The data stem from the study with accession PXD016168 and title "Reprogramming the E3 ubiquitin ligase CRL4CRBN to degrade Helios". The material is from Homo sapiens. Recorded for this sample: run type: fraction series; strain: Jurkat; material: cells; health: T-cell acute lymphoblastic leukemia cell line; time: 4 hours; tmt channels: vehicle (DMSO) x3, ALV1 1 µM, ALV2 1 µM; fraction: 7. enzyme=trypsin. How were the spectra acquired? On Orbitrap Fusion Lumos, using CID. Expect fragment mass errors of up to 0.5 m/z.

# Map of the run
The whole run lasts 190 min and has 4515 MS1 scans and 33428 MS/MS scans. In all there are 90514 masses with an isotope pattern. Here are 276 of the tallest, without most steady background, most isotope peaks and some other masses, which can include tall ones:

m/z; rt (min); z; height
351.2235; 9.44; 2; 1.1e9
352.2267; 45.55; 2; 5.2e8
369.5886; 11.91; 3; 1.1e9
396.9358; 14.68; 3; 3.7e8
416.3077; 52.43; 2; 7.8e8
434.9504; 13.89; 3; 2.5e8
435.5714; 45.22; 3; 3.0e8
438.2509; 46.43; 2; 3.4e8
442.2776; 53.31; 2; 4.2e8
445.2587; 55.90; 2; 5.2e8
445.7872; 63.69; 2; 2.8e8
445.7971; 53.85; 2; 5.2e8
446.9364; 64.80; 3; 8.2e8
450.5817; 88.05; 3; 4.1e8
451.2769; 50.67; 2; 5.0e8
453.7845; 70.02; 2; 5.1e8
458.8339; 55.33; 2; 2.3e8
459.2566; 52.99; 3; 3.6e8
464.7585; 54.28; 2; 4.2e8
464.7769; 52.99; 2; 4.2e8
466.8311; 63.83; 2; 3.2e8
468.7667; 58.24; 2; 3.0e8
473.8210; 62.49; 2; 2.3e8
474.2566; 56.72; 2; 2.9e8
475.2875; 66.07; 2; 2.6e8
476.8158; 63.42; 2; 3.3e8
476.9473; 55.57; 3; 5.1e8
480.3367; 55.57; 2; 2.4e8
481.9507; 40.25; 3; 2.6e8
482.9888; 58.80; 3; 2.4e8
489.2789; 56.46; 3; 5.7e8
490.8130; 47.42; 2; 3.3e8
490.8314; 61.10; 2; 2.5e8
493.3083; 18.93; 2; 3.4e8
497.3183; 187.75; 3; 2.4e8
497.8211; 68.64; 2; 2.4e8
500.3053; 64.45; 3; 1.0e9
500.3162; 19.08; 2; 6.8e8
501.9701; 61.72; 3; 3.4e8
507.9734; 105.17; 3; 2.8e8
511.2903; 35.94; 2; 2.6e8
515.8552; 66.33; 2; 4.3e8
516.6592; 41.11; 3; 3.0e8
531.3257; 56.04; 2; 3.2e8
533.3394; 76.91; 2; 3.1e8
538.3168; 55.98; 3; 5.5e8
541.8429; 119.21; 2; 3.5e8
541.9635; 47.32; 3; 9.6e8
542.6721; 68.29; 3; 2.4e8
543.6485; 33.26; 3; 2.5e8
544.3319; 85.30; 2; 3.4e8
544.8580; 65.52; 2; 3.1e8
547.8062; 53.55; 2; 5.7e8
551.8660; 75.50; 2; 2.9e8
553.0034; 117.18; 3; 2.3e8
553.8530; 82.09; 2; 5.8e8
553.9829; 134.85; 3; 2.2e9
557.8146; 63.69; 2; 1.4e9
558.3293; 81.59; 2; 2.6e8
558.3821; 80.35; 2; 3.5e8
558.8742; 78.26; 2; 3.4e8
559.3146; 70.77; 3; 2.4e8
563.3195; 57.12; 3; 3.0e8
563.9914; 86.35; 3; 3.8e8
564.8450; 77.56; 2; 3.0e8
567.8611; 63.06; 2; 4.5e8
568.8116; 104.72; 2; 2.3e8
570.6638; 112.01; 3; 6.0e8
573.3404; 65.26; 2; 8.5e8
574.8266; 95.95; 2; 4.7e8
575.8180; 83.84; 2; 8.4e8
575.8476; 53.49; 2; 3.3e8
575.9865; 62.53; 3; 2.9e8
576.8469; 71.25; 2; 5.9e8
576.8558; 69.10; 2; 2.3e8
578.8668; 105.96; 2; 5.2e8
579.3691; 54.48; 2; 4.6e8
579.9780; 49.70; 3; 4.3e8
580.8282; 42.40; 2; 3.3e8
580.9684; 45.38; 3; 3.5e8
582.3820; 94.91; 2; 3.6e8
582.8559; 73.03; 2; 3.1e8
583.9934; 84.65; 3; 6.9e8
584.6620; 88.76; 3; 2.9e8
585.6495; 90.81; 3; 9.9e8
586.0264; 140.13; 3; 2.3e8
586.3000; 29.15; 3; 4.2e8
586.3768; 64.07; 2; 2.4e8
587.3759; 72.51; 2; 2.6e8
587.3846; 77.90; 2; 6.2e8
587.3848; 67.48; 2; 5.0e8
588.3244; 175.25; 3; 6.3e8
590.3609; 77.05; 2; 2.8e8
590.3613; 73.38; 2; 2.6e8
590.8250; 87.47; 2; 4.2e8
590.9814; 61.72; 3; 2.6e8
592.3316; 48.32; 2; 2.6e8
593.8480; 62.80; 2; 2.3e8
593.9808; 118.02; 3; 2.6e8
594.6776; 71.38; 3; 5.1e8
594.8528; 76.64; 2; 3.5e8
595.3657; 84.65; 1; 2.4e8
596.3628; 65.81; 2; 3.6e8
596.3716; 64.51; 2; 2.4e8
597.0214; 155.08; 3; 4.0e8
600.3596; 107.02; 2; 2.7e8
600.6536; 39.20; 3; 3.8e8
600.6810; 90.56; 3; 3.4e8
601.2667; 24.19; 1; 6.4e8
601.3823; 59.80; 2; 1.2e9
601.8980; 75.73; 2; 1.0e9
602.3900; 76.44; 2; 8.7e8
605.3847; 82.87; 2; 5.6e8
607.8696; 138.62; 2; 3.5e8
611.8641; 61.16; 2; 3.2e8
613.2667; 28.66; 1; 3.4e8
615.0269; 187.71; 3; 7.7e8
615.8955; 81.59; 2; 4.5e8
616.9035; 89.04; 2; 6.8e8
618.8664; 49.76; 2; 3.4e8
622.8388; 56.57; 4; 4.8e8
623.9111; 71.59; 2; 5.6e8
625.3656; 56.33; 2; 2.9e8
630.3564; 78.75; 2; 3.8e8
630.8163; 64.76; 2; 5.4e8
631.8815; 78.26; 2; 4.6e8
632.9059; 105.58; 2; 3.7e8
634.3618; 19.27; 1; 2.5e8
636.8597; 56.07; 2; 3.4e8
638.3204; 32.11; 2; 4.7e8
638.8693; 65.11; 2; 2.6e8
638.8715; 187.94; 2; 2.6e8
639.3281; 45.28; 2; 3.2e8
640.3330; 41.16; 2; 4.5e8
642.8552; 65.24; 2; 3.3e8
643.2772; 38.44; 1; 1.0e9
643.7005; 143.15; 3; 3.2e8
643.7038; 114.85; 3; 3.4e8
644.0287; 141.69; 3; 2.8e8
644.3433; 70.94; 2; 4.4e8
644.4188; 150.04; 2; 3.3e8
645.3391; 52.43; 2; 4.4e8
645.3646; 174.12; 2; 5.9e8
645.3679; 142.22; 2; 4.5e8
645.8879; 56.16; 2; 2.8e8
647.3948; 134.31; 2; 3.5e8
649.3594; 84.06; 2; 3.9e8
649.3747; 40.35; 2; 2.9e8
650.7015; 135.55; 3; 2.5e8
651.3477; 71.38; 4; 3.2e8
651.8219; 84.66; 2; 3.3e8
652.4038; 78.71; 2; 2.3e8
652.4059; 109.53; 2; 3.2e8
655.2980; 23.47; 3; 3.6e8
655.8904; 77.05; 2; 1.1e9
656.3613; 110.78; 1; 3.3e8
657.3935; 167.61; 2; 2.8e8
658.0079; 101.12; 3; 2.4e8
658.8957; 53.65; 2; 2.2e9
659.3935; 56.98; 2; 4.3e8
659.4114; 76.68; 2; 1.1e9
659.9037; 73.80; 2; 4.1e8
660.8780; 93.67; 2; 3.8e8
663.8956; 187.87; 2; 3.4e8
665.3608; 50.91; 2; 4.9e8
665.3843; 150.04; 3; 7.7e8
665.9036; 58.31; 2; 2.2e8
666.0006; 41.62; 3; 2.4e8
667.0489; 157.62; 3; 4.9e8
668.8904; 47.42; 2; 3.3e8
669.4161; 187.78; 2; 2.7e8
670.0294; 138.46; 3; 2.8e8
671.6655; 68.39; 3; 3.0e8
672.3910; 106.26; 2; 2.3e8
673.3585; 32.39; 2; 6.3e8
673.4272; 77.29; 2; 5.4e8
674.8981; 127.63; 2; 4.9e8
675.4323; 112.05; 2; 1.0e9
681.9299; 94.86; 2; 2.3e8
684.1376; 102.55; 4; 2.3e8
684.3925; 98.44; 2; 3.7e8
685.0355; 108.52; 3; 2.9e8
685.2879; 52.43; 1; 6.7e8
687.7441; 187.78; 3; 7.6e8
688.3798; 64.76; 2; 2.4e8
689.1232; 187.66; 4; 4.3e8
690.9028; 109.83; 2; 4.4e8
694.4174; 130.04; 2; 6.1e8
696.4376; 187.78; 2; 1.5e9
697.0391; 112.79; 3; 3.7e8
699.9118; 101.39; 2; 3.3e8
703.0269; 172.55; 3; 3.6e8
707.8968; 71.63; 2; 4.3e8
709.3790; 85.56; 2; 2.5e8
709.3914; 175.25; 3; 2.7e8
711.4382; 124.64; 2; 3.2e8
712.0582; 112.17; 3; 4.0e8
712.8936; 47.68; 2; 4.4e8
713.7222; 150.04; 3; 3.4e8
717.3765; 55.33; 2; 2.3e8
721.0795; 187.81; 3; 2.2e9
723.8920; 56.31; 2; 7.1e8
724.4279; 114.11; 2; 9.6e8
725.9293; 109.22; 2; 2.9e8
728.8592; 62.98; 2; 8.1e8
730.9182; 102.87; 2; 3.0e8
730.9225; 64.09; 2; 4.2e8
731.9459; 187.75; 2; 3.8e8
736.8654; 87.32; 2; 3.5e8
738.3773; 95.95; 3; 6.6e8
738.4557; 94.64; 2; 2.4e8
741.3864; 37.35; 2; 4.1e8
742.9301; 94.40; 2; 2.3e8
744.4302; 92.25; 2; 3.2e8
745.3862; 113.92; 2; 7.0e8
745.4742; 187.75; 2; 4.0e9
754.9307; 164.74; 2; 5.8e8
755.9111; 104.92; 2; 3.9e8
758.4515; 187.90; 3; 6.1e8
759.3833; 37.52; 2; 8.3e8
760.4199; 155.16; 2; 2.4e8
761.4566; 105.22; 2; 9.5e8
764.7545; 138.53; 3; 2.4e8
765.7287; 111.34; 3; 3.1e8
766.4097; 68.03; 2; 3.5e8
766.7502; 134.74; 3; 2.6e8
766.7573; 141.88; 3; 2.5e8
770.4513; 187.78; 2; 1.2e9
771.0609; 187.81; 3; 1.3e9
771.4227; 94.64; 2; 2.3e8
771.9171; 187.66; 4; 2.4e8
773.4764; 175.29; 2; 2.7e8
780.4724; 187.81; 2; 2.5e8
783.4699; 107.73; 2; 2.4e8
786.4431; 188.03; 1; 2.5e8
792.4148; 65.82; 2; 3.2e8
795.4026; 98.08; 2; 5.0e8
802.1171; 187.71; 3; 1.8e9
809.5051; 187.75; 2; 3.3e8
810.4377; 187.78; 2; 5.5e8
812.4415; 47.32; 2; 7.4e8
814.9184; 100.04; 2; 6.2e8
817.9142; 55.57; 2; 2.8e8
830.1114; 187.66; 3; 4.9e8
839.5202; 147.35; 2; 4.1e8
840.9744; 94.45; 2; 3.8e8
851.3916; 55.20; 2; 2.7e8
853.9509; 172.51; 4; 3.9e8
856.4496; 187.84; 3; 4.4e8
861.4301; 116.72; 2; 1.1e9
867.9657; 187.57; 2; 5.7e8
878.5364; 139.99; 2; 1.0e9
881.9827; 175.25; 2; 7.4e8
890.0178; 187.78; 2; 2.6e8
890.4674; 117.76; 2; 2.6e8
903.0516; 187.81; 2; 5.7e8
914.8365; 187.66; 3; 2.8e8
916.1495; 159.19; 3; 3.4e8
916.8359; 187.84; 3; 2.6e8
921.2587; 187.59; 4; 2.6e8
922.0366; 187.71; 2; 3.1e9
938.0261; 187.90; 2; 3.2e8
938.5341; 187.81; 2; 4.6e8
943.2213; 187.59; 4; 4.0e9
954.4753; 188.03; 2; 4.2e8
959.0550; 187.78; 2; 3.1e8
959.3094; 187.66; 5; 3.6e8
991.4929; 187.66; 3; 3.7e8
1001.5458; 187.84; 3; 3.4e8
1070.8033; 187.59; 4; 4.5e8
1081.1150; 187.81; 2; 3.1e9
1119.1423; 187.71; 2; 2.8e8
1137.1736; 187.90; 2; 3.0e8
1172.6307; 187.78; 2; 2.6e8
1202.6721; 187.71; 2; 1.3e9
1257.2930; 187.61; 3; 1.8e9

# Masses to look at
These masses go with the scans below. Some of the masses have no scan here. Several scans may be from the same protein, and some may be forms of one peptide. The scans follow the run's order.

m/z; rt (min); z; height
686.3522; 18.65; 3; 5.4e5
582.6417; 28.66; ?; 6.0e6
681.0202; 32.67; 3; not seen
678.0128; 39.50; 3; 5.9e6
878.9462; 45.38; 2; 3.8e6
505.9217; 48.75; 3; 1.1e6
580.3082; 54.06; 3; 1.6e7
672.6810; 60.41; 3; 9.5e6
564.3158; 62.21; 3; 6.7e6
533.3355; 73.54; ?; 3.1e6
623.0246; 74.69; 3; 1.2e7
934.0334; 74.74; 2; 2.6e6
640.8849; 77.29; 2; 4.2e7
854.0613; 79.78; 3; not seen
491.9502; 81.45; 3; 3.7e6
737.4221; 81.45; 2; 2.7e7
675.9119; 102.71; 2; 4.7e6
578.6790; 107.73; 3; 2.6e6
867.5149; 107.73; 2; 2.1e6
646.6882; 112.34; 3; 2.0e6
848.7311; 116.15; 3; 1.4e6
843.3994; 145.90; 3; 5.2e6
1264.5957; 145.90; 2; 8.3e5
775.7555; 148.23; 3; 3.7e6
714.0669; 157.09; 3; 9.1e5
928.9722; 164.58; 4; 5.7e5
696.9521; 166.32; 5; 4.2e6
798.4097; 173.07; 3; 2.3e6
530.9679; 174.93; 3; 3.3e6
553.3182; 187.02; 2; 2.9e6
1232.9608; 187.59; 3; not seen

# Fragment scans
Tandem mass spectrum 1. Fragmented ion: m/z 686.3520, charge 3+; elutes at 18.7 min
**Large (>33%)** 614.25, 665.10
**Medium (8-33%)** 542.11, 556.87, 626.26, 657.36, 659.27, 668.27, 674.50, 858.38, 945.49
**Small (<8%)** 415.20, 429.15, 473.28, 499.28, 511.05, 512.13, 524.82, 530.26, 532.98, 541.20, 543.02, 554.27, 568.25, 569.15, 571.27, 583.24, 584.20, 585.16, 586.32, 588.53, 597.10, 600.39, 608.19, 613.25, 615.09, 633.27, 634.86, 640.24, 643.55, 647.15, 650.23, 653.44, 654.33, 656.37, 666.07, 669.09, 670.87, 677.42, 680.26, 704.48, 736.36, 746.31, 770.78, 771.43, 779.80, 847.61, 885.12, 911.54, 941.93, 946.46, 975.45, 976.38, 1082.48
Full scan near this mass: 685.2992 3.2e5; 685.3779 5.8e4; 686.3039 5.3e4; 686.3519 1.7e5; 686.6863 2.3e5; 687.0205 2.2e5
Matched peaks:
499.28 → y4
586.32 → y5
657.36 → y6
771.43 → y7
858.38 → y8
945.49 → y9
473.28 → y9(2+)
1082.48 → y10
542.11 → y10(2+)
656.37 → y12(2+)
429.15 → b3
633.27 → b5
746.31 → b6
975.45 → b8
556.87 → b9(2+)
736.36 → b13(2+)
941.93 → b17(2+)
946.46 → y9 isotope
976.38 → b8 isotope
Peptide: [TMT6plex]-AGAGM[Oxidation]ITQHSSNASPINR
Estimated confidence: 0.99

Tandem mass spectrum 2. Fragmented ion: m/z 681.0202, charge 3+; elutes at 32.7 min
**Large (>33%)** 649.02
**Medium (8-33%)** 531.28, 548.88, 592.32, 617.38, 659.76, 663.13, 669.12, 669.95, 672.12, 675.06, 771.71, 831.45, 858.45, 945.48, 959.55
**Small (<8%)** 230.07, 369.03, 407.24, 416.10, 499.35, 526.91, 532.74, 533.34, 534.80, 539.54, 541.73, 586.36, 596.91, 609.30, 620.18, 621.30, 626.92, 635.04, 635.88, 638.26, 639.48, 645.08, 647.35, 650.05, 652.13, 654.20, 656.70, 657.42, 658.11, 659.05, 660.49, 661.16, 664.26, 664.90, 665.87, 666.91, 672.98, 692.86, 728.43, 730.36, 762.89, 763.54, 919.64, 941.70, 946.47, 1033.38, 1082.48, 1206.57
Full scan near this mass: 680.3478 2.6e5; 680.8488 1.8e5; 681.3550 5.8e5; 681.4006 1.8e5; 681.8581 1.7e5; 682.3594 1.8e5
Relative to scan 1, the neutral mass is about 16.00 Da lighter. Shared peaks include that scan's y4, y5, y6, y8, y9, y10 and y10(2+). Shifted by that mass, divided by the ion's charge: that scan's b5 to 617.38, b6 to 730.36, b8 to 959.55, b9(2+) to 548.88, b13(2+) to 728.43.
Matched peaks:
499.35 → y4
586.36 → y5
657.42 → y6
858.45 → y8
945.48 → y9
1082.48 → y10
541.73 → y10(2+)
617.38 → b5
730.36 → b6
831.45 → b7
959.55 → b8
548.88 → b9(2+)
592.32 → b10(2+)
635.88 → b11(2+)
692.86 → b12(2+)
728.43 → b13(2+)
771.71 → b14(2+)
675.06 → precursor-H2O(3+)
946.47 → y9 isotope
Peptide: [TMT6plex]-AGAGMITQHSSNASPINR
Estimated confidence: 0.99

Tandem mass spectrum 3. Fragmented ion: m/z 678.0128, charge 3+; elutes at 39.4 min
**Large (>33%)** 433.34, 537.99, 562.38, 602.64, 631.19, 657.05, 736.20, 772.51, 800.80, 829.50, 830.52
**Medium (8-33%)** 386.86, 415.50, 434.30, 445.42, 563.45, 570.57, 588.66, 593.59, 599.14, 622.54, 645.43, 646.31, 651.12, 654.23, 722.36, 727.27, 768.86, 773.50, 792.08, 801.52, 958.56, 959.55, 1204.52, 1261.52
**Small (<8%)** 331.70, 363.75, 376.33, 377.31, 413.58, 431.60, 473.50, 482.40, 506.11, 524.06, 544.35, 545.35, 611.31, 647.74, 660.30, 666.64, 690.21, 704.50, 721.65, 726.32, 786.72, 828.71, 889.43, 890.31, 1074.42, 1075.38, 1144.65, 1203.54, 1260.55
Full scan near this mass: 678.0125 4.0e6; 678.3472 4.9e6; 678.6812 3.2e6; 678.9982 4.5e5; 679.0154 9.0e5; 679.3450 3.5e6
Matched peaks:
376.33 → y1
433.34 → y2
562.38 → y3
772.51 → y5
386.86 → y5(2+)
829.50 → y6
958.56 → y7
654.23 → y10(2+)
377.31 → b1
611.31 → b3
726.32 → b4
363.75 → b4(2+)
889.43 → b5
445.42 → b5(2+)
1074.42 → b7
537.99 → b7(2+)
1203.54 → b8
602.64 → b8(2+)
1260.55 → b9
631.19 → b9(2+)
736.20 → b11(2+)
800.80 → b12(2+)
415.50 → y6(2+) or y2-H2O
434.30 → y2 isotope
563.45 → y3 isotope
773.50 → y5 isotope
830.52 → y6 isotope
Peptide: [TMT6plex]-M[Oxidation]PHDYGQEGPLEGK[TMT6plex]
Estimated confidence: 0.99

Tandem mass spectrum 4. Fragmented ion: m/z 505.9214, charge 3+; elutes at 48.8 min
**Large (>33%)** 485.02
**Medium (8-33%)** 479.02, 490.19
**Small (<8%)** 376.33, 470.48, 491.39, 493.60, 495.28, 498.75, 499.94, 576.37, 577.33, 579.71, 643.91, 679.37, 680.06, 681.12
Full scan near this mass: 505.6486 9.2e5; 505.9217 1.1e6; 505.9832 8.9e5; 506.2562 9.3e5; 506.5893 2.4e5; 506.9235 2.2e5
Matched peaks: nothing assigned
Peptide: none found

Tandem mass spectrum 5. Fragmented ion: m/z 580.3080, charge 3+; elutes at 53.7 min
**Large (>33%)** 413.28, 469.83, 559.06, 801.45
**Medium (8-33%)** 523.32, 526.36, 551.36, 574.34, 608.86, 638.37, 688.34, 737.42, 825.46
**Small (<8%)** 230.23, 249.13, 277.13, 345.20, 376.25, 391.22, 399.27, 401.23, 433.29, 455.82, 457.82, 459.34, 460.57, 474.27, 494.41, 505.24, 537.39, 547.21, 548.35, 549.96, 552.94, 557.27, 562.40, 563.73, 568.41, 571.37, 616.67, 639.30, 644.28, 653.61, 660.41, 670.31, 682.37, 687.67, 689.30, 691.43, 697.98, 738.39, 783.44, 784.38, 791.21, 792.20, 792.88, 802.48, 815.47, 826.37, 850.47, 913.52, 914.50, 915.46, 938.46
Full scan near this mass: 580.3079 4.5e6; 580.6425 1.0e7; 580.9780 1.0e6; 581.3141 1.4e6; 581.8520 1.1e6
Matched peaks:
376.25 → y1
523.32 → y2
638.37 → y3
801.45 → y4
401.23 → y4(2+)
914.50 → y5
457.82 → y5(2+)
526.36 → y6(2+)
345.20 → b1
688.34 → b4
825.46 → b5
413.28 → b5(2+)
469.83 → b6(2+)
551.36 → b7(2+)
608.86 → b8(2+)
682.37 → b9(2+)
639.30 → y3 isotope
689.30 → b4 isotope
802.48 → y4 isotope
826.37 → b5 isotope
915.46 → y5 isotope
Peptide: [TMT6plex]-DETIHIYDM[Oxidation]K[TMT6plex]
Estimated confidence: 0.99

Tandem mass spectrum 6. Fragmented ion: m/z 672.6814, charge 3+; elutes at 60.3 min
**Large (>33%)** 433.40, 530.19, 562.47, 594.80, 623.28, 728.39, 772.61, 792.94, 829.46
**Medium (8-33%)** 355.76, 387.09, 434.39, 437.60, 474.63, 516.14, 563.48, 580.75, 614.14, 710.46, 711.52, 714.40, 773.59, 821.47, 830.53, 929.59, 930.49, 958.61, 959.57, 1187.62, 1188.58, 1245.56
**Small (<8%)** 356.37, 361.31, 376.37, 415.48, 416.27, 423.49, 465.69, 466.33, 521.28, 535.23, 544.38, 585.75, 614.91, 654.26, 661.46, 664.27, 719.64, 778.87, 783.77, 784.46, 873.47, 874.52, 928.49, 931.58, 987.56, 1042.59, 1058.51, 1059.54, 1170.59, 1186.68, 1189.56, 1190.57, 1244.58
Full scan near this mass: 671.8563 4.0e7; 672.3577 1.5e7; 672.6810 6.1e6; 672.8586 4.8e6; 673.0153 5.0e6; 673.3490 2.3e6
Compared with scan 3, this peptide measures about 15.99 Da lighter. Recurring here: scan 3's y1, y2, y3, y5, y5(2+), y6 and y7. Moved by the same mass, divided by the ion's charge: that scan's b1 to 361.31, b4 to 710.46, b4(2+) to 355.76, b5 to 873.47, b5(2+) to 437.60.
Matched peaks:
376.37 → y1
433.40 → y2
562.47 → y3
772.61 → y5
387.09 → y5(2+)
829.46 → y6
958.61 → y7
361.31 → b1
710.46 → b4
355.76 → b4(2+)
873.47 → b5
437.60 → b5(2+)
930.49 → b6
1058.51 → b7
530.19 → b7(2+)
1187.62 → b8
1244.58 → b9
623.28 → b9(2+)
1170.59 → b8-NH3
614.14 → b9-H2O(2+)
434.39 → y2 isotope
563.48 → y3 isotope
773.59 → y5 isotope
830.53 → y6 isotope
931.58 → b6 isotope
Peptide: [TMT6plex]-MPHDYGQEGPLEGK[TMT6plex]
Estimated confidence: 0.99

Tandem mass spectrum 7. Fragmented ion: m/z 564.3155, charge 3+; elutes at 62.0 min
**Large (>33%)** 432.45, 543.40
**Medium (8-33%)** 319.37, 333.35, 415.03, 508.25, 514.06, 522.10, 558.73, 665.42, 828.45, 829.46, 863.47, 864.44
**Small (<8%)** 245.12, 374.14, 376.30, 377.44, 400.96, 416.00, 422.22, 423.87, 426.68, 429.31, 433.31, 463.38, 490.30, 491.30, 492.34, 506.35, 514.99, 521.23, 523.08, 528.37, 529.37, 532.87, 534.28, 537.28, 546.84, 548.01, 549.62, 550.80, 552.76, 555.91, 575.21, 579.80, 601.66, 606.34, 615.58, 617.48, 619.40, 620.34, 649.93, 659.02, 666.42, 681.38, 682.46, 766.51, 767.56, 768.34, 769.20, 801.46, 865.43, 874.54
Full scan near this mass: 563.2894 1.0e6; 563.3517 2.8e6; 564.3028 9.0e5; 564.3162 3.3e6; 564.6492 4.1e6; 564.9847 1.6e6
Matched peaks:
376.30 → y1
490.30 → y2
619.40 → y3
766.51 → y4
863.47 → y5
432.45 → y5(2+)
514.06 → y6(2+)
528.37 → b3
665.42 → b4
333.35 → b4(2+)
828.45 → b5
415.03 → b5(2+)
463.38 → b6(2+)
491.30 → y2 isotope
620.34 → y3 isotope
Peptide: [TMT6plex]-AQVHYPFENK[TMT6plex]
Estimated confidence: 0.99

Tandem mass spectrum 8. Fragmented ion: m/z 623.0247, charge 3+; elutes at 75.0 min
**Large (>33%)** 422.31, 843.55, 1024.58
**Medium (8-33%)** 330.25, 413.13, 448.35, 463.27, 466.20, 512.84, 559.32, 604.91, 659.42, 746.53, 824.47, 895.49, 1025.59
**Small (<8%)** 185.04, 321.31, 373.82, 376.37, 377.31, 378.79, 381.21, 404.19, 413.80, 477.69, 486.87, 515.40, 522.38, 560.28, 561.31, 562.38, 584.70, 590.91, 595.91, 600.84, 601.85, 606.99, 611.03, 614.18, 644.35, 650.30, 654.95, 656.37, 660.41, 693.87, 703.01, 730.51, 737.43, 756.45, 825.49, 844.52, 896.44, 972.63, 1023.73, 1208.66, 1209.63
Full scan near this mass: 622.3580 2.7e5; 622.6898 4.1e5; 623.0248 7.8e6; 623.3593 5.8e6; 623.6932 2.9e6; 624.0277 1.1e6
Matched peaks:
376.37 → y1
463.27 → y2
659.42 → y4
330.25 → y4(2+)
843.55 → y6
422.31 → y6(2+)
972.63 → y7
486.87 → y7(2+)
522.38 → y8(2+)
654.95 → y11(2+)
559.32 → b3
824.47 → b6
895.49 → b7
448.35 → b7(2+)
1024.58 → b8
512.84 → b8(2+)
561.31 → b9(2+)
1208.66 → b10
604.91 → b10(2+)
746.53 → y5 or b13(2+)
377.31 → y1 isotope
560.28 → b3 isotope
660.41 → y4 isotope
844.52 → y6 isotope
896.44 → b7 isotope
1025.59 → b8 isotope
1209.63 → b10 isotope
Peptide: [TMT6plex]-ESLPPAAEPSPVSK[TMT6plex]
Estimated confidence: 0.99

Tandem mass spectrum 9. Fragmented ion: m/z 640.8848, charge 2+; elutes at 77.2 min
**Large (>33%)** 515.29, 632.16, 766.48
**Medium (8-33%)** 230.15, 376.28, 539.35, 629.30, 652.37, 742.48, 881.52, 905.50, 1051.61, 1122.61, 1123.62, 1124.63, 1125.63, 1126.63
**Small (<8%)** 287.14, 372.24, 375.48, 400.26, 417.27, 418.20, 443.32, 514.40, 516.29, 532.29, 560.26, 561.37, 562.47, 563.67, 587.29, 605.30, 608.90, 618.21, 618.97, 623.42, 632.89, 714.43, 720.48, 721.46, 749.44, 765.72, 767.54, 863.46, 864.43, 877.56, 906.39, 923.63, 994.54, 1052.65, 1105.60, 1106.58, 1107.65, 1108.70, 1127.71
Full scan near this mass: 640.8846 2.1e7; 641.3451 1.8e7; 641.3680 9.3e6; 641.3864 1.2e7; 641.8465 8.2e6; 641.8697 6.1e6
Matched peaks:
376.28 → y1
539.35 → y2
652.37 → y3
766.48 → y4
881.52 → y5
994.54 → y6
287.14 → b1
400.26 → b2
515.29 → b3
629.30 → b4
742.48 → b5
905.50 → b6
749.44 → y4-NH3
863.46 → y5-H2O
864.43 → y5-NH3
372.24 → a2
714.43 → a5
877.56 → a6
632.16 → precursor-H2O(2+)
516.29 → b3 isotope
767.54 → y4 isotope
906.39 → b6 isotope
Peptide: [TMT6plex]-GLDNLYK[TMT6plex]
Estimated confidence: 0.99

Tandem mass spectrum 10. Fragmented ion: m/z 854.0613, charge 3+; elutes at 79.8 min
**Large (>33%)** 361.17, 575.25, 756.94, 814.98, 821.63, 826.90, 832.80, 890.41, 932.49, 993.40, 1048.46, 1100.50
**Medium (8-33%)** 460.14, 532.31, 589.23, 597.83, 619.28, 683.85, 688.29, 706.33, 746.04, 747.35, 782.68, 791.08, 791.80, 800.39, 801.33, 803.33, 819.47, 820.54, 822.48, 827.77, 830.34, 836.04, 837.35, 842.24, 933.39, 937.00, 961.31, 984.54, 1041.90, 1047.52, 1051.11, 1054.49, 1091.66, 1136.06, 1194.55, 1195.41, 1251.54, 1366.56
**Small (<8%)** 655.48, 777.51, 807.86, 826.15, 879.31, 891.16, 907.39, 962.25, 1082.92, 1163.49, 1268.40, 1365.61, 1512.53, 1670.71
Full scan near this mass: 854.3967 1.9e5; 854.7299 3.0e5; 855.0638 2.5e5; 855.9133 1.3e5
Matched peaks:
361.17 → y3
460.14 → y4
575.25 → y5
688.29 → y6
803.33 → y7
890.41 → y8
961.31 → y9
1048.46 → y10
655.48 → y12(2+)
1366.56 → y13
814.98 → y15(2+)
532.31 → b3
619.28 → b4
706.33 → b5
819.47 → b6
932.49 → b7
1047.52 → b8
1194.55 → b9
1251.54 → b10
1365.61 → b11
1512.53 → b12
756.94 → b12(2+)
800.39 → b13(2+)
1670.71 → b14
836.04 → b14(2+)
879.31 → b15(2+)
937.00 → b16(2+)
993.40 → b17(2+)
1051.11 → b18(2+)
1100.50 → b19(2+)
1136.06 → b20(2+)
589.23 → y11-H2O(2+)
826.90 → b14-H2O(2+)
984.54 → b17-H2O(2+)
1041.90 → b18-H2O(2+)
1091.66 → b19-H2O(2+)
791.80 → b13-H2O(2+) or b13-NH3(2+)
820.54 → b6 isotope
933.39 → b7 isotope
962.25 → y9 isotope
Peptide: [TMT6plex]-SQSSSLLDM[Oxidation]GNM[Oxidation]SASDLDVADR
Estimated confidence: 0.99

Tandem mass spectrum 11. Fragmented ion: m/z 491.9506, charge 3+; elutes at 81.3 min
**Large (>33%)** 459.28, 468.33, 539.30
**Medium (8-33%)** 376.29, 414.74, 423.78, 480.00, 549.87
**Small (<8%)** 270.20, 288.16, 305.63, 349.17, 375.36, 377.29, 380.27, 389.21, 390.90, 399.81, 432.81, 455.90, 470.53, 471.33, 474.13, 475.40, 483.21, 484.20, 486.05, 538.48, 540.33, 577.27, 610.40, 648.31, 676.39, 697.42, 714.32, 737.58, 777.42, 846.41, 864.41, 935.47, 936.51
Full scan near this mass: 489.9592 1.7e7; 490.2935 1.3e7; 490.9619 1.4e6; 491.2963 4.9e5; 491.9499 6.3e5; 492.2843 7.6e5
Matched peaks:
376.29 → y1
539.30 → y2
270.20 → y2(2+)
610.40 → y3
697.42 → y4
349.17 → y4(2+)
399.81 → y5(2+)
577.27 → b3
676.39 → b4
777.42 → b5
389.21 → b5(2+)
432.81 → b6(2+)
935.47 → b7
468.33 → b7(2+)
846.41 → b6-H2O
423.78 → b6-H2O(2+)
459.28 → b7-H2O(2+)
486.05 → precursor-H2O(3+)
377.29 → y1 isotope
540.33 → y2 isotope
936.51 → b7 isotope
Peptide: [TMT6plex]-EAFVTSAYK[TMT6plex]
Estimated confidence: 0.99

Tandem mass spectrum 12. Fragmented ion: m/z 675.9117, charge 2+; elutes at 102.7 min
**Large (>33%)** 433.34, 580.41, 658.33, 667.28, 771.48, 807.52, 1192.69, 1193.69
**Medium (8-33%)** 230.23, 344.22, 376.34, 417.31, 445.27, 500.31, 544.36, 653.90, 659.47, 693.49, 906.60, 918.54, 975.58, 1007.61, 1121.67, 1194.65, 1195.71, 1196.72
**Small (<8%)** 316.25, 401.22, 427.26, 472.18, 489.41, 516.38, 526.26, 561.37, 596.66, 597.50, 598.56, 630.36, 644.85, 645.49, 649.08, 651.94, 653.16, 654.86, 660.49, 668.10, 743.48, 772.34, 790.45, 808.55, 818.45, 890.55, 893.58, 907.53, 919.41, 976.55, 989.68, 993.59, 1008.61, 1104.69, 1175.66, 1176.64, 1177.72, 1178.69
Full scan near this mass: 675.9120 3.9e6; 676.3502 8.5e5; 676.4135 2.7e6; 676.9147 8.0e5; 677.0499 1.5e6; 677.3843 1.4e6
Matched peaks:
376.34 → y1
433.34 → y2
580.41 → y3
693.49 → y4
807.52 → y5
906.60 → y6
1007.61 → y7
344.22 → b1
445.27 → b2
544.36 → b3
658.33 → b4
771.48 → b5
918.54 → b6
975.58 → b7
790.45 → y5-NH3
989.68 → y7-H2O
427.26 → b2-H2O
526.26 → b3-H2O
316.25 → a1
417.31 → a2
516.38 → a3
630.36 → a4
743.48 → a5
890.55 → a6
667.28 → precursor-H2O(2+)
659.47 → b4 isotope
772.34 → b5 isotope
808.55 → y5 isotope
907.53 → y6 isotope
919.41 → b6 isotope
976.55 → b7 isotope
1008.61 → y7 isotope
Peptide: [TMT6plex]-NTVNLFGK[TMT6plex]
Estimated confidence: 0.99

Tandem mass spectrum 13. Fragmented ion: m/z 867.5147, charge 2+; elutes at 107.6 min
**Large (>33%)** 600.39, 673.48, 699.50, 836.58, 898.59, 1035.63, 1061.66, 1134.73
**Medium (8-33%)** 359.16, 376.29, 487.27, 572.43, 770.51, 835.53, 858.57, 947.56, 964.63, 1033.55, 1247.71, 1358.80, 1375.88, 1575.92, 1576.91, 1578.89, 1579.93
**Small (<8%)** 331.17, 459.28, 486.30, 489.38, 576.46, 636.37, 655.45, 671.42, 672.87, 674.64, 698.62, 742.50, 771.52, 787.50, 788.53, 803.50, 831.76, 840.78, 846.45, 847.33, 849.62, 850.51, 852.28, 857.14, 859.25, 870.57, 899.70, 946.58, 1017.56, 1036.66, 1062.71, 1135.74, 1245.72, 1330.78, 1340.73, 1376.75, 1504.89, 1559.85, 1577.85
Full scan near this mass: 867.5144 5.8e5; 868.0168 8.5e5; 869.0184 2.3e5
Matched peaks:
376.29 → y1
489.38 → y2
576.46 → y3
673.48 → y4
836.58 → y5
964.63 → y6
1035.63 → y7
1134.73 → y8
1247.71 → y9
1375.88 → y10
359.16 → b1
487.27 → b2
600.39 → b3
699.50 → b4
770.51 → b5
898.59 → b6
1061.66 → b7
1245.72 → b9
1358.80 → b10
655.45 → y4-H2O
946.58 → y6-H2O
947.56 → y6-NH3
1017.56 → y7-H2O
1340.73 → b10-H2O
331.17 → a1
459.28 → a2
572.43 → a3
671.42 → a4
742.50 → a5
870.57 → a6
1033.55 → a7
1330.78 → a10
858.57 → precursor-H2O(2+)
674.64 → y4 isotope
771.52 → b5 isotope
899.70 → b6 isotope
1036.66 → y7 isotope
1062.71 → b7 isotope
1135.74 → y8 isotope
1376.75 → y10 isotope
Peptide: [TMT6plex]-EQIVAQYPSLK[TMT6plex]
Estimated confidence: 0.99

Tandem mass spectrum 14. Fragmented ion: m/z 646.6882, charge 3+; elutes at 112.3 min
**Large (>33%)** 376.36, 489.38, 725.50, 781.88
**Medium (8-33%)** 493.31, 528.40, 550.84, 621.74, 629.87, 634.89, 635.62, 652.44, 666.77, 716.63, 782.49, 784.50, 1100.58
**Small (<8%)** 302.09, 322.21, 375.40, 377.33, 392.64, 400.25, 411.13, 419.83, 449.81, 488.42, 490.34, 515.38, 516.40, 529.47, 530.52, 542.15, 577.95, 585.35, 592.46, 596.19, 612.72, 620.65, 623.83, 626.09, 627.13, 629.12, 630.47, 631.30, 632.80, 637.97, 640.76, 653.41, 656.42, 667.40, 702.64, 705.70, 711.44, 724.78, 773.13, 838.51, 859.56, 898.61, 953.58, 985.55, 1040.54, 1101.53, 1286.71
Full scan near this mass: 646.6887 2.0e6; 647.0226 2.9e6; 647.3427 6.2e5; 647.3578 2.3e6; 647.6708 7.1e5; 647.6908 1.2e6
Matched peaks:
376.36 → y1
489.38 → y2
652.44 → y3
838.51 → y4
419.83 → y4(2+)
953.58 → y5
1040.54 → y6
577.95 → y7(2+)
400.25 → b2
528.40 → b3
656.42 → b4
784.50 → b5
898.61 → b6
449.81 → b6(2+)
985.55 → b7
493.31 → b7(2+)
1100.58 → b8
550.84 → b8(2+)
1286.71 → b9
725.50 → b10(2+)
781.88 → b11(2+)
634.89 → b9-H2O(2+)
716.63 → b10-H2O(2+)
377.33 → y1 isotope
490.34 → y2 isotope
529.47 → b3 isotope
653.41 → y3 isotope
1101.53 → b8 isotope
Peptide: [TMT6plex]-GLQQQNSDWYLK[TMT6plex]
Estimated confidence: 0.99

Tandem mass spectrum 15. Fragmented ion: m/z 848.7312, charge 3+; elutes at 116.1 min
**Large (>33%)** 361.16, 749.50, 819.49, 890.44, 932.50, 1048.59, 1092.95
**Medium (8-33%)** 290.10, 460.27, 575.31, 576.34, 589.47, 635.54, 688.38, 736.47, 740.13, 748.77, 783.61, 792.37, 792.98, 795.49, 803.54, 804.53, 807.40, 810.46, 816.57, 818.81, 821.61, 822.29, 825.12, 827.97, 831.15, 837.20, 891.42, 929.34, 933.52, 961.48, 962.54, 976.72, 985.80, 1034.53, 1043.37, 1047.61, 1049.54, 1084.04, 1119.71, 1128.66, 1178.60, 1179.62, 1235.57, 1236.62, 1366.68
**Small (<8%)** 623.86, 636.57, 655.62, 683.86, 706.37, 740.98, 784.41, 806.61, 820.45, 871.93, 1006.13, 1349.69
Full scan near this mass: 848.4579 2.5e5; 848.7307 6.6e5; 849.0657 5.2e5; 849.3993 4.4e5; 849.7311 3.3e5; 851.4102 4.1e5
Compared with scan 10, this peptide measures about 15.99 Da lighter. Shared peaks include that scan's y5, y6, y7, y8, y9, y10, y12(2+) and y13. Shifted by that mass, divided by the ion's charge: scan 10's b9 to 1178.60, b10 to 1235.57, b11 to 1349.69, b12(2+) to 748.77, b13(2+) to 792.37.
Matched peaks:
290.10 → y2
361.16 → y3
460.27 → y4
575.31 → y5
688.38 → y6
803.54 → y7
890.44 → y8
961.48 → y9
1048.59 → y10
655.62 → y12(2+)
1366.68 → y13
683.86 → y13(2+)
749.50 → y14(2+)
706.37 → b5
819.49 → b6
932.50 → b7
1047.61 → b8
1178.60 → b9
1235.57 → b10
1349.69 → b11
748.77 → b12(2+)
792.37 → b13(2+)
827.97 → b14(2+)
985.80 → b17(2+)
1092.95 → b19(2+)
589.47 → y11-H2O(2+)
783.61 → b13-H2O(2+)
976.72 → b17-H2O(2+)
576.34 → y5 isotope
820.45 → b6 isotope
891.42 → y8 isotope
933.52 → b7 isotope
962.54 → y9 isotope
1049.54 → y10 isotope
Peptide: [TMT6plex]-SQSSSLLDMGNM[Oxidation]SASDLDVADR
Estimated confidence: 0.98

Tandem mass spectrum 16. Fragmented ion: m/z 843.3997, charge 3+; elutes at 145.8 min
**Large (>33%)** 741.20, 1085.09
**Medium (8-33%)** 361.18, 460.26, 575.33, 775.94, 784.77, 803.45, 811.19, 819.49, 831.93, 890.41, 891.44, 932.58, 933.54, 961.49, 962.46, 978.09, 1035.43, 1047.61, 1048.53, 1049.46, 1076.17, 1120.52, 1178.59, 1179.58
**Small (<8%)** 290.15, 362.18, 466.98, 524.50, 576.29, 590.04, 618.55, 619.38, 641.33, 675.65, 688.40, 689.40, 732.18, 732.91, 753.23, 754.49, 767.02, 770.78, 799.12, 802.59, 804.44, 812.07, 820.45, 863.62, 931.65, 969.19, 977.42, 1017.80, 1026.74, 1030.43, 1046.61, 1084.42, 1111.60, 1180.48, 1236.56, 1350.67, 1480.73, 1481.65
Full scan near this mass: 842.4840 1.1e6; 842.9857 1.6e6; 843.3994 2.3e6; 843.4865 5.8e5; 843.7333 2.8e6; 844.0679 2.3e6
Relative to scan 15, this peptide measures about 15.99 Da lighter. Recurring here: that scan's y2, y3, y4, y5, y7, y8, y9 and y10. Shifted by that mass, divided by the ion's charge: scan 15's b13(2+) to 784.77, b17(2+) to 977.42, y13 to 1350.67.
Matched peaks:
290.15 → y2
361.18 → y3
460.26 → y4
575.33 → y5
803.45 → y7
890.41 → y8
961.49 → y9
1048.53 → y10
1350.67 → y13
1481.65 → y14
799.12 → y15(2+)
619.38 → b4
819.49 → b6
932.58 → b7
1047.61 → b8
1178.59 → b9
1480.73 → b12
784.77 → b13(2+)
863.62 → b15(2+)
977.42 → b17(2+)
1035.43 → b18(2+)
1120.52 → b20(2+)
811.19 → b14-H2O(2+)
741.20 → b12(2+) or y14(2+)
362.18 → y3 isotope
576.29 → y5 isotope
804.44 → y7 isotope
820.45 → b6 isotope
933.54 → b7 isotope
1049.46 → y10 isotope
Peptide: [TMT6plex]-SQSSSLLDMGNMSASDLDVADR
Estimated confidence: 0.99

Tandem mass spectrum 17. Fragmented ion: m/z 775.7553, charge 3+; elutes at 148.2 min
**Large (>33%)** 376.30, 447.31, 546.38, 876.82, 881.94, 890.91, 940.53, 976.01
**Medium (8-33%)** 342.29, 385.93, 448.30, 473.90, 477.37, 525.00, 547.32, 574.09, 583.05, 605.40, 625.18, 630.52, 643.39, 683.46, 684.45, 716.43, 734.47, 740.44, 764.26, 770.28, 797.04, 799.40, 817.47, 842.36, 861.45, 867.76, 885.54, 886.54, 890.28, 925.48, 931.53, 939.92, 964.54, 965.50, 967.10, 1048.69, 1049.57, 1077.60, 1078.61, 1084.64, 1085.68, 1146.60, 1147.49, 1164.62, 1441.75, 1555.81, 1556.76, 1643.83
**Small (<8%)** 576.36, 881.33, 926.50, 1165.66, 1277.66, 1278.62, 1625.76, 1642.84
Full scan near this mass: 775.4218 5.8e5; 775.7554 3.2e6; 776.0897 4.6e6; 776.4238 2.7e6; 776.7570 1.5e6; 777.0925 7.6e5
Matched peaks:
376.30 → y1
447.31 → y2
546.38 → y3
683.46 → y4
342.29 → y4(2+)
385.93 → y5(2+)
885.54 → y6
1048.69 → y7
525.00 → y7(2+)
625.18 → y9(2+)
842.36 → y13(2+)
643.39 → b4
817.47 → b6
964.54 → b7
1077.60 → b8
1164.62 → b9
583.05 → b9(2+)
1277.66 → b10
1555.81 → b12
1642.84 → b13
890.91 → b14(2+)
799.40 → b6-H2O
1146.60 → b9-H2O
630.52 → b10-H2O(2+)
1625.76 → b13-NH3
881.33 → b14-H2O(2+)
939.92 → b15(2+) or y15-H2O(2+)
448.30 → y2 isotope
547.32 → y3 isotope
684.45 → y4 isotope
886.54 → y6 isotope
1049.57 → y7 isotope
1078.61 → b8 isotope
1147.49 → b9-H2O isotope
1165.66 → b9 isotope
Peptide: [TMT6plex]-AQVDSSFLSLYDSHVAK[TMT6plex]
Estimated confidence: 0.99

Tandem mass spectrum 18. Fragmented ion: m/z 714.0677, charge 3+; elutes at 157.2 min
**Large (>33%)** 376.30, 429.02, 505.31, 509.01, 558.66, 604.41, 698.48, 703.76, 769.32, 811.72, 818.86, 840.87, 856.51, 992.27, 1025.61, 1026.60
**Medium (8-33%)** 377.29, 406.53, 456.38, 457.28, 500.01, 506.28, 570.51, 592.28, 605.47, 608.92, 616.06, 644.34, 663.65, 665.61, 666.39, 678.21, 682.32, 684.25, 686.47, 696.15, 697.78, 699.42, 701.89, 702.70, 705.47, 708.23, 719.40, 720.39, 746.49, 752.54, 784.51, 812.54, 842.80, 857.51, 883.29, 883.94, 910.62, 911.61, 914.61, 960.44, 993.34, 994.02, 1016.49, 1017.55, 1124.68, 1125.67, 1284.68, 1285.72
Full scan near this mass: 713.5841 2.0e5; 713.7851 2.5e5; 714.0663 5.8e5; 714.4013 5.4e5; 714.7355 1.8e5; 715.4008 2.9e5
Matched peaks:
376.30 → y1
505.31 → y2
604.41 → y3
719.40 → y4
856.51 → y5
1016.49 → y6
509.01 → y6(2+)
558.66 → y7(2+)
616.06 → y8(2+)
665.61 → y9(2+)
842.80 → y12(2+)
457.28 → b2
570.51 → b3
698.48 → b4
910.62 → b6
1025.61 → b7
1124.68 → b8
1284.68 → b9
769.32 → b11(2+)
818.86 → b12(2+)
883.29 → b13(2+)
708.23 → precursor-H2O(3+)
377.29 → y1 isotope
506.28 → y2 isotope
605.47 → y3 isotope
699.42 → b4 isotope
857.51 → y5 isotope
1017.55 → y6 isotope
Peptide: [TMT6plex]-NILQIVDVC[Carbamidomethyl]HDVEK[TMT6plex]
Estimated confidence: 0.99

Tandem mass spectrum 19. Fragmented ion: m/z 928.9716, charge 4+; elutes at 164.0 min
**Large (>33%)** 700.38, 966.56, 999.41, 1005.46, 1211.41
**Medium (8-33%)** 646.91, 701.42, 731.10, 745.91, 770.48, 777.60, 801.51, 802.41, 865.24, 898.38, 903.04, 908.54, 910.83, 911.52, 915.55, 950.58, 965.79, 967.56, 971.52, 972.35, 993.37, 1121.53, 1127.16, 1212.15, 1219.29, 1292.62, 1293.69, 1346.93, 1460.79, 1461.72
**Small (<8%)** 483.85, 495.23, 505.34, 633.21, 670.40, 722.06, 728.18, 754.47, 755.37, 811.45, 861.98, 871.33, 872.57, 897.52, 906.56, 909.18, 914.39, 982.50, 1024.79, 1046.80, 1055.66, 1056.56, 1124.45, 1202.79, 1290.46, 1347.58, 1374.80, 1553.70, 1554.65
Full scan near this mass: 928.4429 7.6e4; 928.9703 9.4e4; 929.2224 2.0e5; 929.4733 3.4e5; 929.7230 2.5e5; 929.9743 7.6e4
Matched peaks:
700.38 → y6
801.51 → y7
914.39 → y8
971.52 → y9
1127.16 → y22(2+)
1211.41 → y24(2+)
505.34 → b3
770.48 → b6
966.56 → b8
1292.62 → b12
646.91 → b12(2+)
1460.79 → b14
731.10 → b14(2+)
897.52 → y8-NH3
1121.53 → b22-H2O(2+) or b22-NH3(2+)
701.42 → y6 isotope
967.56 → b8 isotope
972.35 → y9 isotope
1293.69 → b12 isotope
1461.72 → b14 isotope
Peptide: [TMT6plex]-GAM[Oxidation]PPAPVPAGTPAPPGPATMM[Oxidation]PDGTLGLTPPTTER
Estimated confidence: 0.70
Other candidates: [TMT6plex]-GAM[Oxidation]PPAPVPAGTPAPPGPATM[Oxidation]MPDGTLGLTPPTTER (confidence 0.20)
These differ only in where the modification sits.

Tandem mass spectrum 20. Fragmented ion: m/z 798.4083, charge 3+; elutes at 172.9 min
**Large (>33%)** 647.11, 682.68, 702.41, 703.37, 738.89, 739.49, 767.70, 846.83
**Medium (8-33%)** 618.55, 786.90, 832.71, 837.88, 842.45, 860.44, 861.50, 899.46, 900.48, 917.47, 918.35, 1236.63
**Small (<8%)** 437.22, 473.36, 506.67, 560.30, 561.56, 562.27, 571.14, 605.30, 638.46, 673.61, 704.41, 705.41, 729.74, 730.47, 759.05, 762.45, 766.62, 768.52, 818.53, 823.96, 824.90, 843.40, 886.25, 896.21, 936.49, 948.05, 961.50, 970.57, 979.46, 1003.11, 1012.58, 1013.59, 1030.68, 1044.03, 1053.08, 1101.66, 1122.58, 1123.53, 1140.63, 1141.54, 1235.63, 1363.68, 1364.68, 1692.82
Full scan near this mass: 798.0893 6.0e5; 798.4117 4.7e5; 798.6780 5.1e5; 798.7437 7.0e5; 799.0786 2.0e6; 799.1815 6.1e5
Matched peaks:
437.22 → y3
605.30 → y5
702.41 → y6
860.44 → y8
917.47 → y9
1030.68 → y10
1101.66 → y11
562.27 → b3
936.49 → b7
1122.58 → b9
1235.63 → b10
618.55 → b10(2+)
647.11 → b11(2+)
1363.68 → b12
682.68 → b12(2+)
738.89 → b13(2+)
767.70 → b14(2+)
846.83 → b16(2+)
842.45 → y8-H2O
899.46 → y9-H2O
1012.58 → y10-H2O
1013.59 → y10-NH3
1140.63 → y12-H2O
786.90 → b15-H2O(2+)
837.88 → b16-H2O(2+) or b16-NH3(2+)
703.37 → y6 isotope
861.50 → y8 isotope
900.48 → y9-H2O isotope
1141.54 → y12-H2O isotope
Peptide: [TMT6plex]-FGQAATMEGIGAIGGTPPAFN[Deamidated]R
Estimated confidence: 0.80
Other candidates: other (confidence 0.20)

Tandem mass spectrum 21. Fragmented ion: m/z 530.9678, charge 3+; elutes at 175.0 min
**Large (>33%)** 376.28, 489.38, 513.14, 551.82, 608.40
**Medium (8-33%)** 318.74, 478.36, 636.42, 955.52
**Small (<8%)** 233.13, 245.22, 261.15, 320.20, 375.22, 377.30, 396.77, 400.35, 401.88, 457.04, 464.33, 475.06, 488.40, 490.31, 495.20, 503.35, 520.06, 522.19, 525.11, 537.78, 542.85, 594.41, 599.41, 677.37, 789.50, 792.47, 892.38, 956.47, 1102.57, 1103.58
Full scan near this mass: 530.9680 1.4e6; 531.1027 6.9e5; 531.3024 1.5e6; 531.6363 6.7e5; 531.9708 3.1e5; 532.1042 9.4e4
Matched peaks:
376.28 → y1
489.38 → y2
245.22 → y2(2+)
636.42 → y3
318.74 → y3(2+)
320.20 → b2
677.37 → b5
792.47 → b6
955.52 → b7
478.36 → b7(2+)
1102.57 → b8
551.82 → b8(2+)
608.40 → b9(2+)
542.85 → b8-H2O(2+)
599.41 → b9-H2O(2+)
525.11 → precursor-H2O(3+)
377.30 → y1 isotope
490.31 → y2 isotope
956.47 → b7 isotope
1103.58 → b8 isotope
Peptide: YRPLFDYFLK[TMT6plex]
Estimated confidence: 0.99

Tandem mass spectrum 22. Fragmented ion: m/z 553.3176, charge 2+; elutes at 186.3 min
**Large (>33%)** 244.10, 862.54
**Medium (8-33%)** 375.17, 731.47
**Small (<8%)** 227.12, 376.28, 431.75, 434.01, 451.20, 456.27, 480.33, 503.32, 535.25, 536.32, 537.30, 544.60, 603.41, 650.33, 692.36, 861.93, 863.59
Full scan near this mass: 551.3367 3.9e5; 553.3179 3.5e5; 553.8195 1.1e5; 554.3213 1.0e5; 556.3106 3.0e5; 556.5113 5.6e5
Matched peaks:
244.10 → y2
375.17 → y3
650.33 → y5
456.27 → b2
603.41 → b3
731.47 → b4
862.54 → b5
227.12 → y2-NH3
376.28 → y3 isotope
863.59 → b5 isotope
Peptide: [TMT6plex]-LIFQMPQ
Estimated confidence: 0.99

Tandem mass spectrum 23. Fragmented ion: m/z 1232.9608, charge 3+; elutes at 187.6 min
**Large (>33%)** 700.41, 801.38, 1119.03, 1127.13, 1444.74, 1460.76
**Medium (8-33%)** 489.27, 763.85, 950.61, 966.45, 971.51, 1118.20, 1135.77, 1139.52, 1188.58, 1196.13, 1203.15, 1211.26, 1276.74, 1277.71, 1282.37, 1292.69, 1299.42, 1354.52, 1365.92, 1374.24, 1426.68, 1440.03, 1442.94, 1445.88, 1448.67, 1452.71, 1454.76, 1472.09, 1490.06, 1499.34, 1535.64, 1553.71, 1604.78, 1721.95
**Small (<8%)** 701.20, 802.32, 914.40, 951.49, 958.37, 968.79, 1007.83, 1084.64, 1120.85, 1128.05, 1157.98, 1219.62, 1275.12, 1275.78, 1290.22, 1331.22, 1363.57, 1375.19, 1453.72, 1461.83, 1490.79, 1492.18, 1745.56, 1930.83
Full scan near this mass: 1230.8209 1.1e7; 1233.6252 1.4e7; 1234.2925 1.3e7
Matched peaks:
700.41 → y6
801.38 → y7
914.40 → y8
971.51 → y9
1084.64 → y10
1454.76 → y14
1127.13 → y22(2+)
1211.26 → y24(2+)
1290.22 → y26(2+)
1374.24 → y28(2+)
1472.09 → y30(2+)
1604.78 → y33(2+)
489.27 → b3
950.61 → b8
1276.74 → b12
1444.74 → b14
1363.57 → b27(2+)
1448.67 → b29(2+)
1118.20 → y22-H2O(2+)
1426.68 → b14-H2O
1440.03 → b29-H2O(2+)
802.32 → y7 isotope
951.49 → b8 isotope
1277.71 → b12 isotope
1445.88 → b14 isotope
Peptide: [TMT6plex]-GAMPPAPVPAGTPAPPGPATMM[Oxidation]PDGTLGLTPPTTER
Estimated confidence: 0.45
Other candidates: [TMT6plex]-GAMPPAPVPAGTPAPPGPATM[Oxidation]MPDGTLGLTPPTTER (confidence 0.40)
These differ only in where the modification sits.

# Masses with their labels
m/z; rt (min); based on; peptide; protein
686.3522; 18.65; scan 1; [TMT6plex]-AGAGM[Oxidation]ITQHSSNASPINR; SLTM
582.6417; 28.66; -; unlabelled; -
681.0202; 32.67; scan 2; [TMT6plex]-AGAGMITQHSSNASPINR; SLTM
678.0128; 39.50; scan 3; [TMT6plex]-M[Oxidation]PHDYGQEGPLEGK[TMT6plex]; NFKB1
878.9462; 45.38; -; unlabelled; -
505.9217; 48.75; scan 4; unlabelled; -
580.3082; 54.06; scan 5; [TMT6plex]-DETIHIYDM[Oxidation]K[TMT6plex]; PAK1IP1
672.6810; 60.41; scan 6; [TMT6plex]-MPHDYGQEGPLEGK[TMT6plex]; NFKB1
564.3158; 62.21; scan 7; [TMT6plex]-AQVHYPFENK[TMT6plex]; IARS1
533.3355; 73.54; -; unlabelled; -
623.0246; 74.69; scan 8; [TMT6plex]-ESLPPAAEPSPVSK[TMT6plex]; PAK1IP1
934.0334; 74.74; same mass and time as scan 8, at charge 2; [TMT6plex]-ESLPPAAEPSPVSK[TMT6plex]; PAK1IP1
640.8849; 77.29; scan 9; [TMT6plex]-GLDNLYK[TMT6plex]; EXOC1
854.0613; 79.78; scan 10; [TMT6plex]-SQSSSLLDM[Oxidation]GNM[Oxidation]SASDLDVADR; EXOC1
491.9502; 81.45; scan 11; [TMT6plex]-EAFVTSAYK[TMT6plex]; NSRP1
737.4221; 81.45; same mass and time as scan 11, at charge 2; [TMT6plex]-EAFVTSAYK[TMT6plex]; NSRP1
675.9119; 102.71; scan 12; [TMT6plex]-NTVNLFGK[TMT6plex]; NFKB1
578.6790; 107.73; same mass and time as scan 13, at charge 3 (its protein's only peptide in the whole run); [TMT6plex]-EQIVAQYPSLK[TMT6plex]; FAM111A (rests on one peptide)
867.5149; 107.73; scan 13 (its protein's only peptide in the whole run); [TMT6plex]-EQIVAQYPSLK[TMT6plex]; FAM111A (rests on one peptide)
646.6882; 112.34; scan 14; [TMT6plex]-GLQQQNSDWYLK[TMT6plex]; IQGAP1
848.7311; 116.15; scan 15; [TMT6plex]-SQSSSLLDMGNM[Oxidation]SASDLDVADR; EXOC1
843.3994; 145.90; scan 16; [TMT6plex]-SQSSSLLDMGNMSASDLDVADR; EXOC1
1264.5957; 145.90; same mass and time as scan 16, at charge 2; [TMT6plex]-SQSSSLLDMGNMSASDLDVADR; EXOC1
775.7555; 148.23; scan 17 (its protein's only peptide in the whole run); [TMT6plex]-AQVDSSFLSLYDSHVAK[TMT6plex]; ARMC10 (rests on one peptide)
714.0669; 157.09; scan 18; [TMT6plex]-NILQIVDVC[Carbamidomethyl]HDVEK[TMT6plex]; DDX5
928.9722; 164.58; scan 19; [TMT6plex]-GAM[Oxidation]PPAPVPAGTPAPPGPATMM[Oxidation]PDGTLGLTPPTTER (site uncertain); NONO
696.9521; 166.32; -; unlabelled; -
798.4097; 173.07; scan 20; [TMT6plex]-FGQAATMEGIGAIGGTPPAFN[Deamidated]R (uncertain); NONO, if the peptide is right
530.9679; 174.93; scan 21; YRPLFDYFLK[TMT6plex]; IARS1
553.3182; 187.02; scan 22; [TMT6plex]-LIFQMPQ; IQGAP1 (or a close relative)
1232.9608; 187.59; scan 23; [TMT6plex]-GAMPPAPVPAGTPAPPGPATMM[Oxidation]PDGTLGLTPPTTER (site uncertain); NONO

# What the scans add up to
- Scans 3, 6 and 12: 2 peptides of Nuclear factor NF-kappa-B p105 subunit (NFKB1, P19838). These scans cover residues 453-460 and 954-967 of its 968 residues.
- Scans 5 and 8: 2 peptides of p21-activated protein kinase-interacting protein 1 (PAK1IP1, Q9NWT1). These scans cover residues 61-70 and 311-324 of its 392 residues.
- Scans 7 and 21: 2 peptides of Isoleucine--tRNA ligase, cytoplasmic (IARS1, P41252). These scans cover residues 289-298 and 536-545 of its 1262 residues.
- Scans 9, 10, 15 and 16: 2 peptides of Exocyst complex component 1 (EXOC1, Q9NV70). These scans cover residues 487-508 and 824-830 of its 894 residues.
- Scans 14 and 22: 2 peptides of Ras GTPase-activating-like protein IQGAP1 (IQGAP1, P46940). These scans cover residues 337-348 and 989-995 of its 1657 residues. 1 of the peptides could also come from a close relative.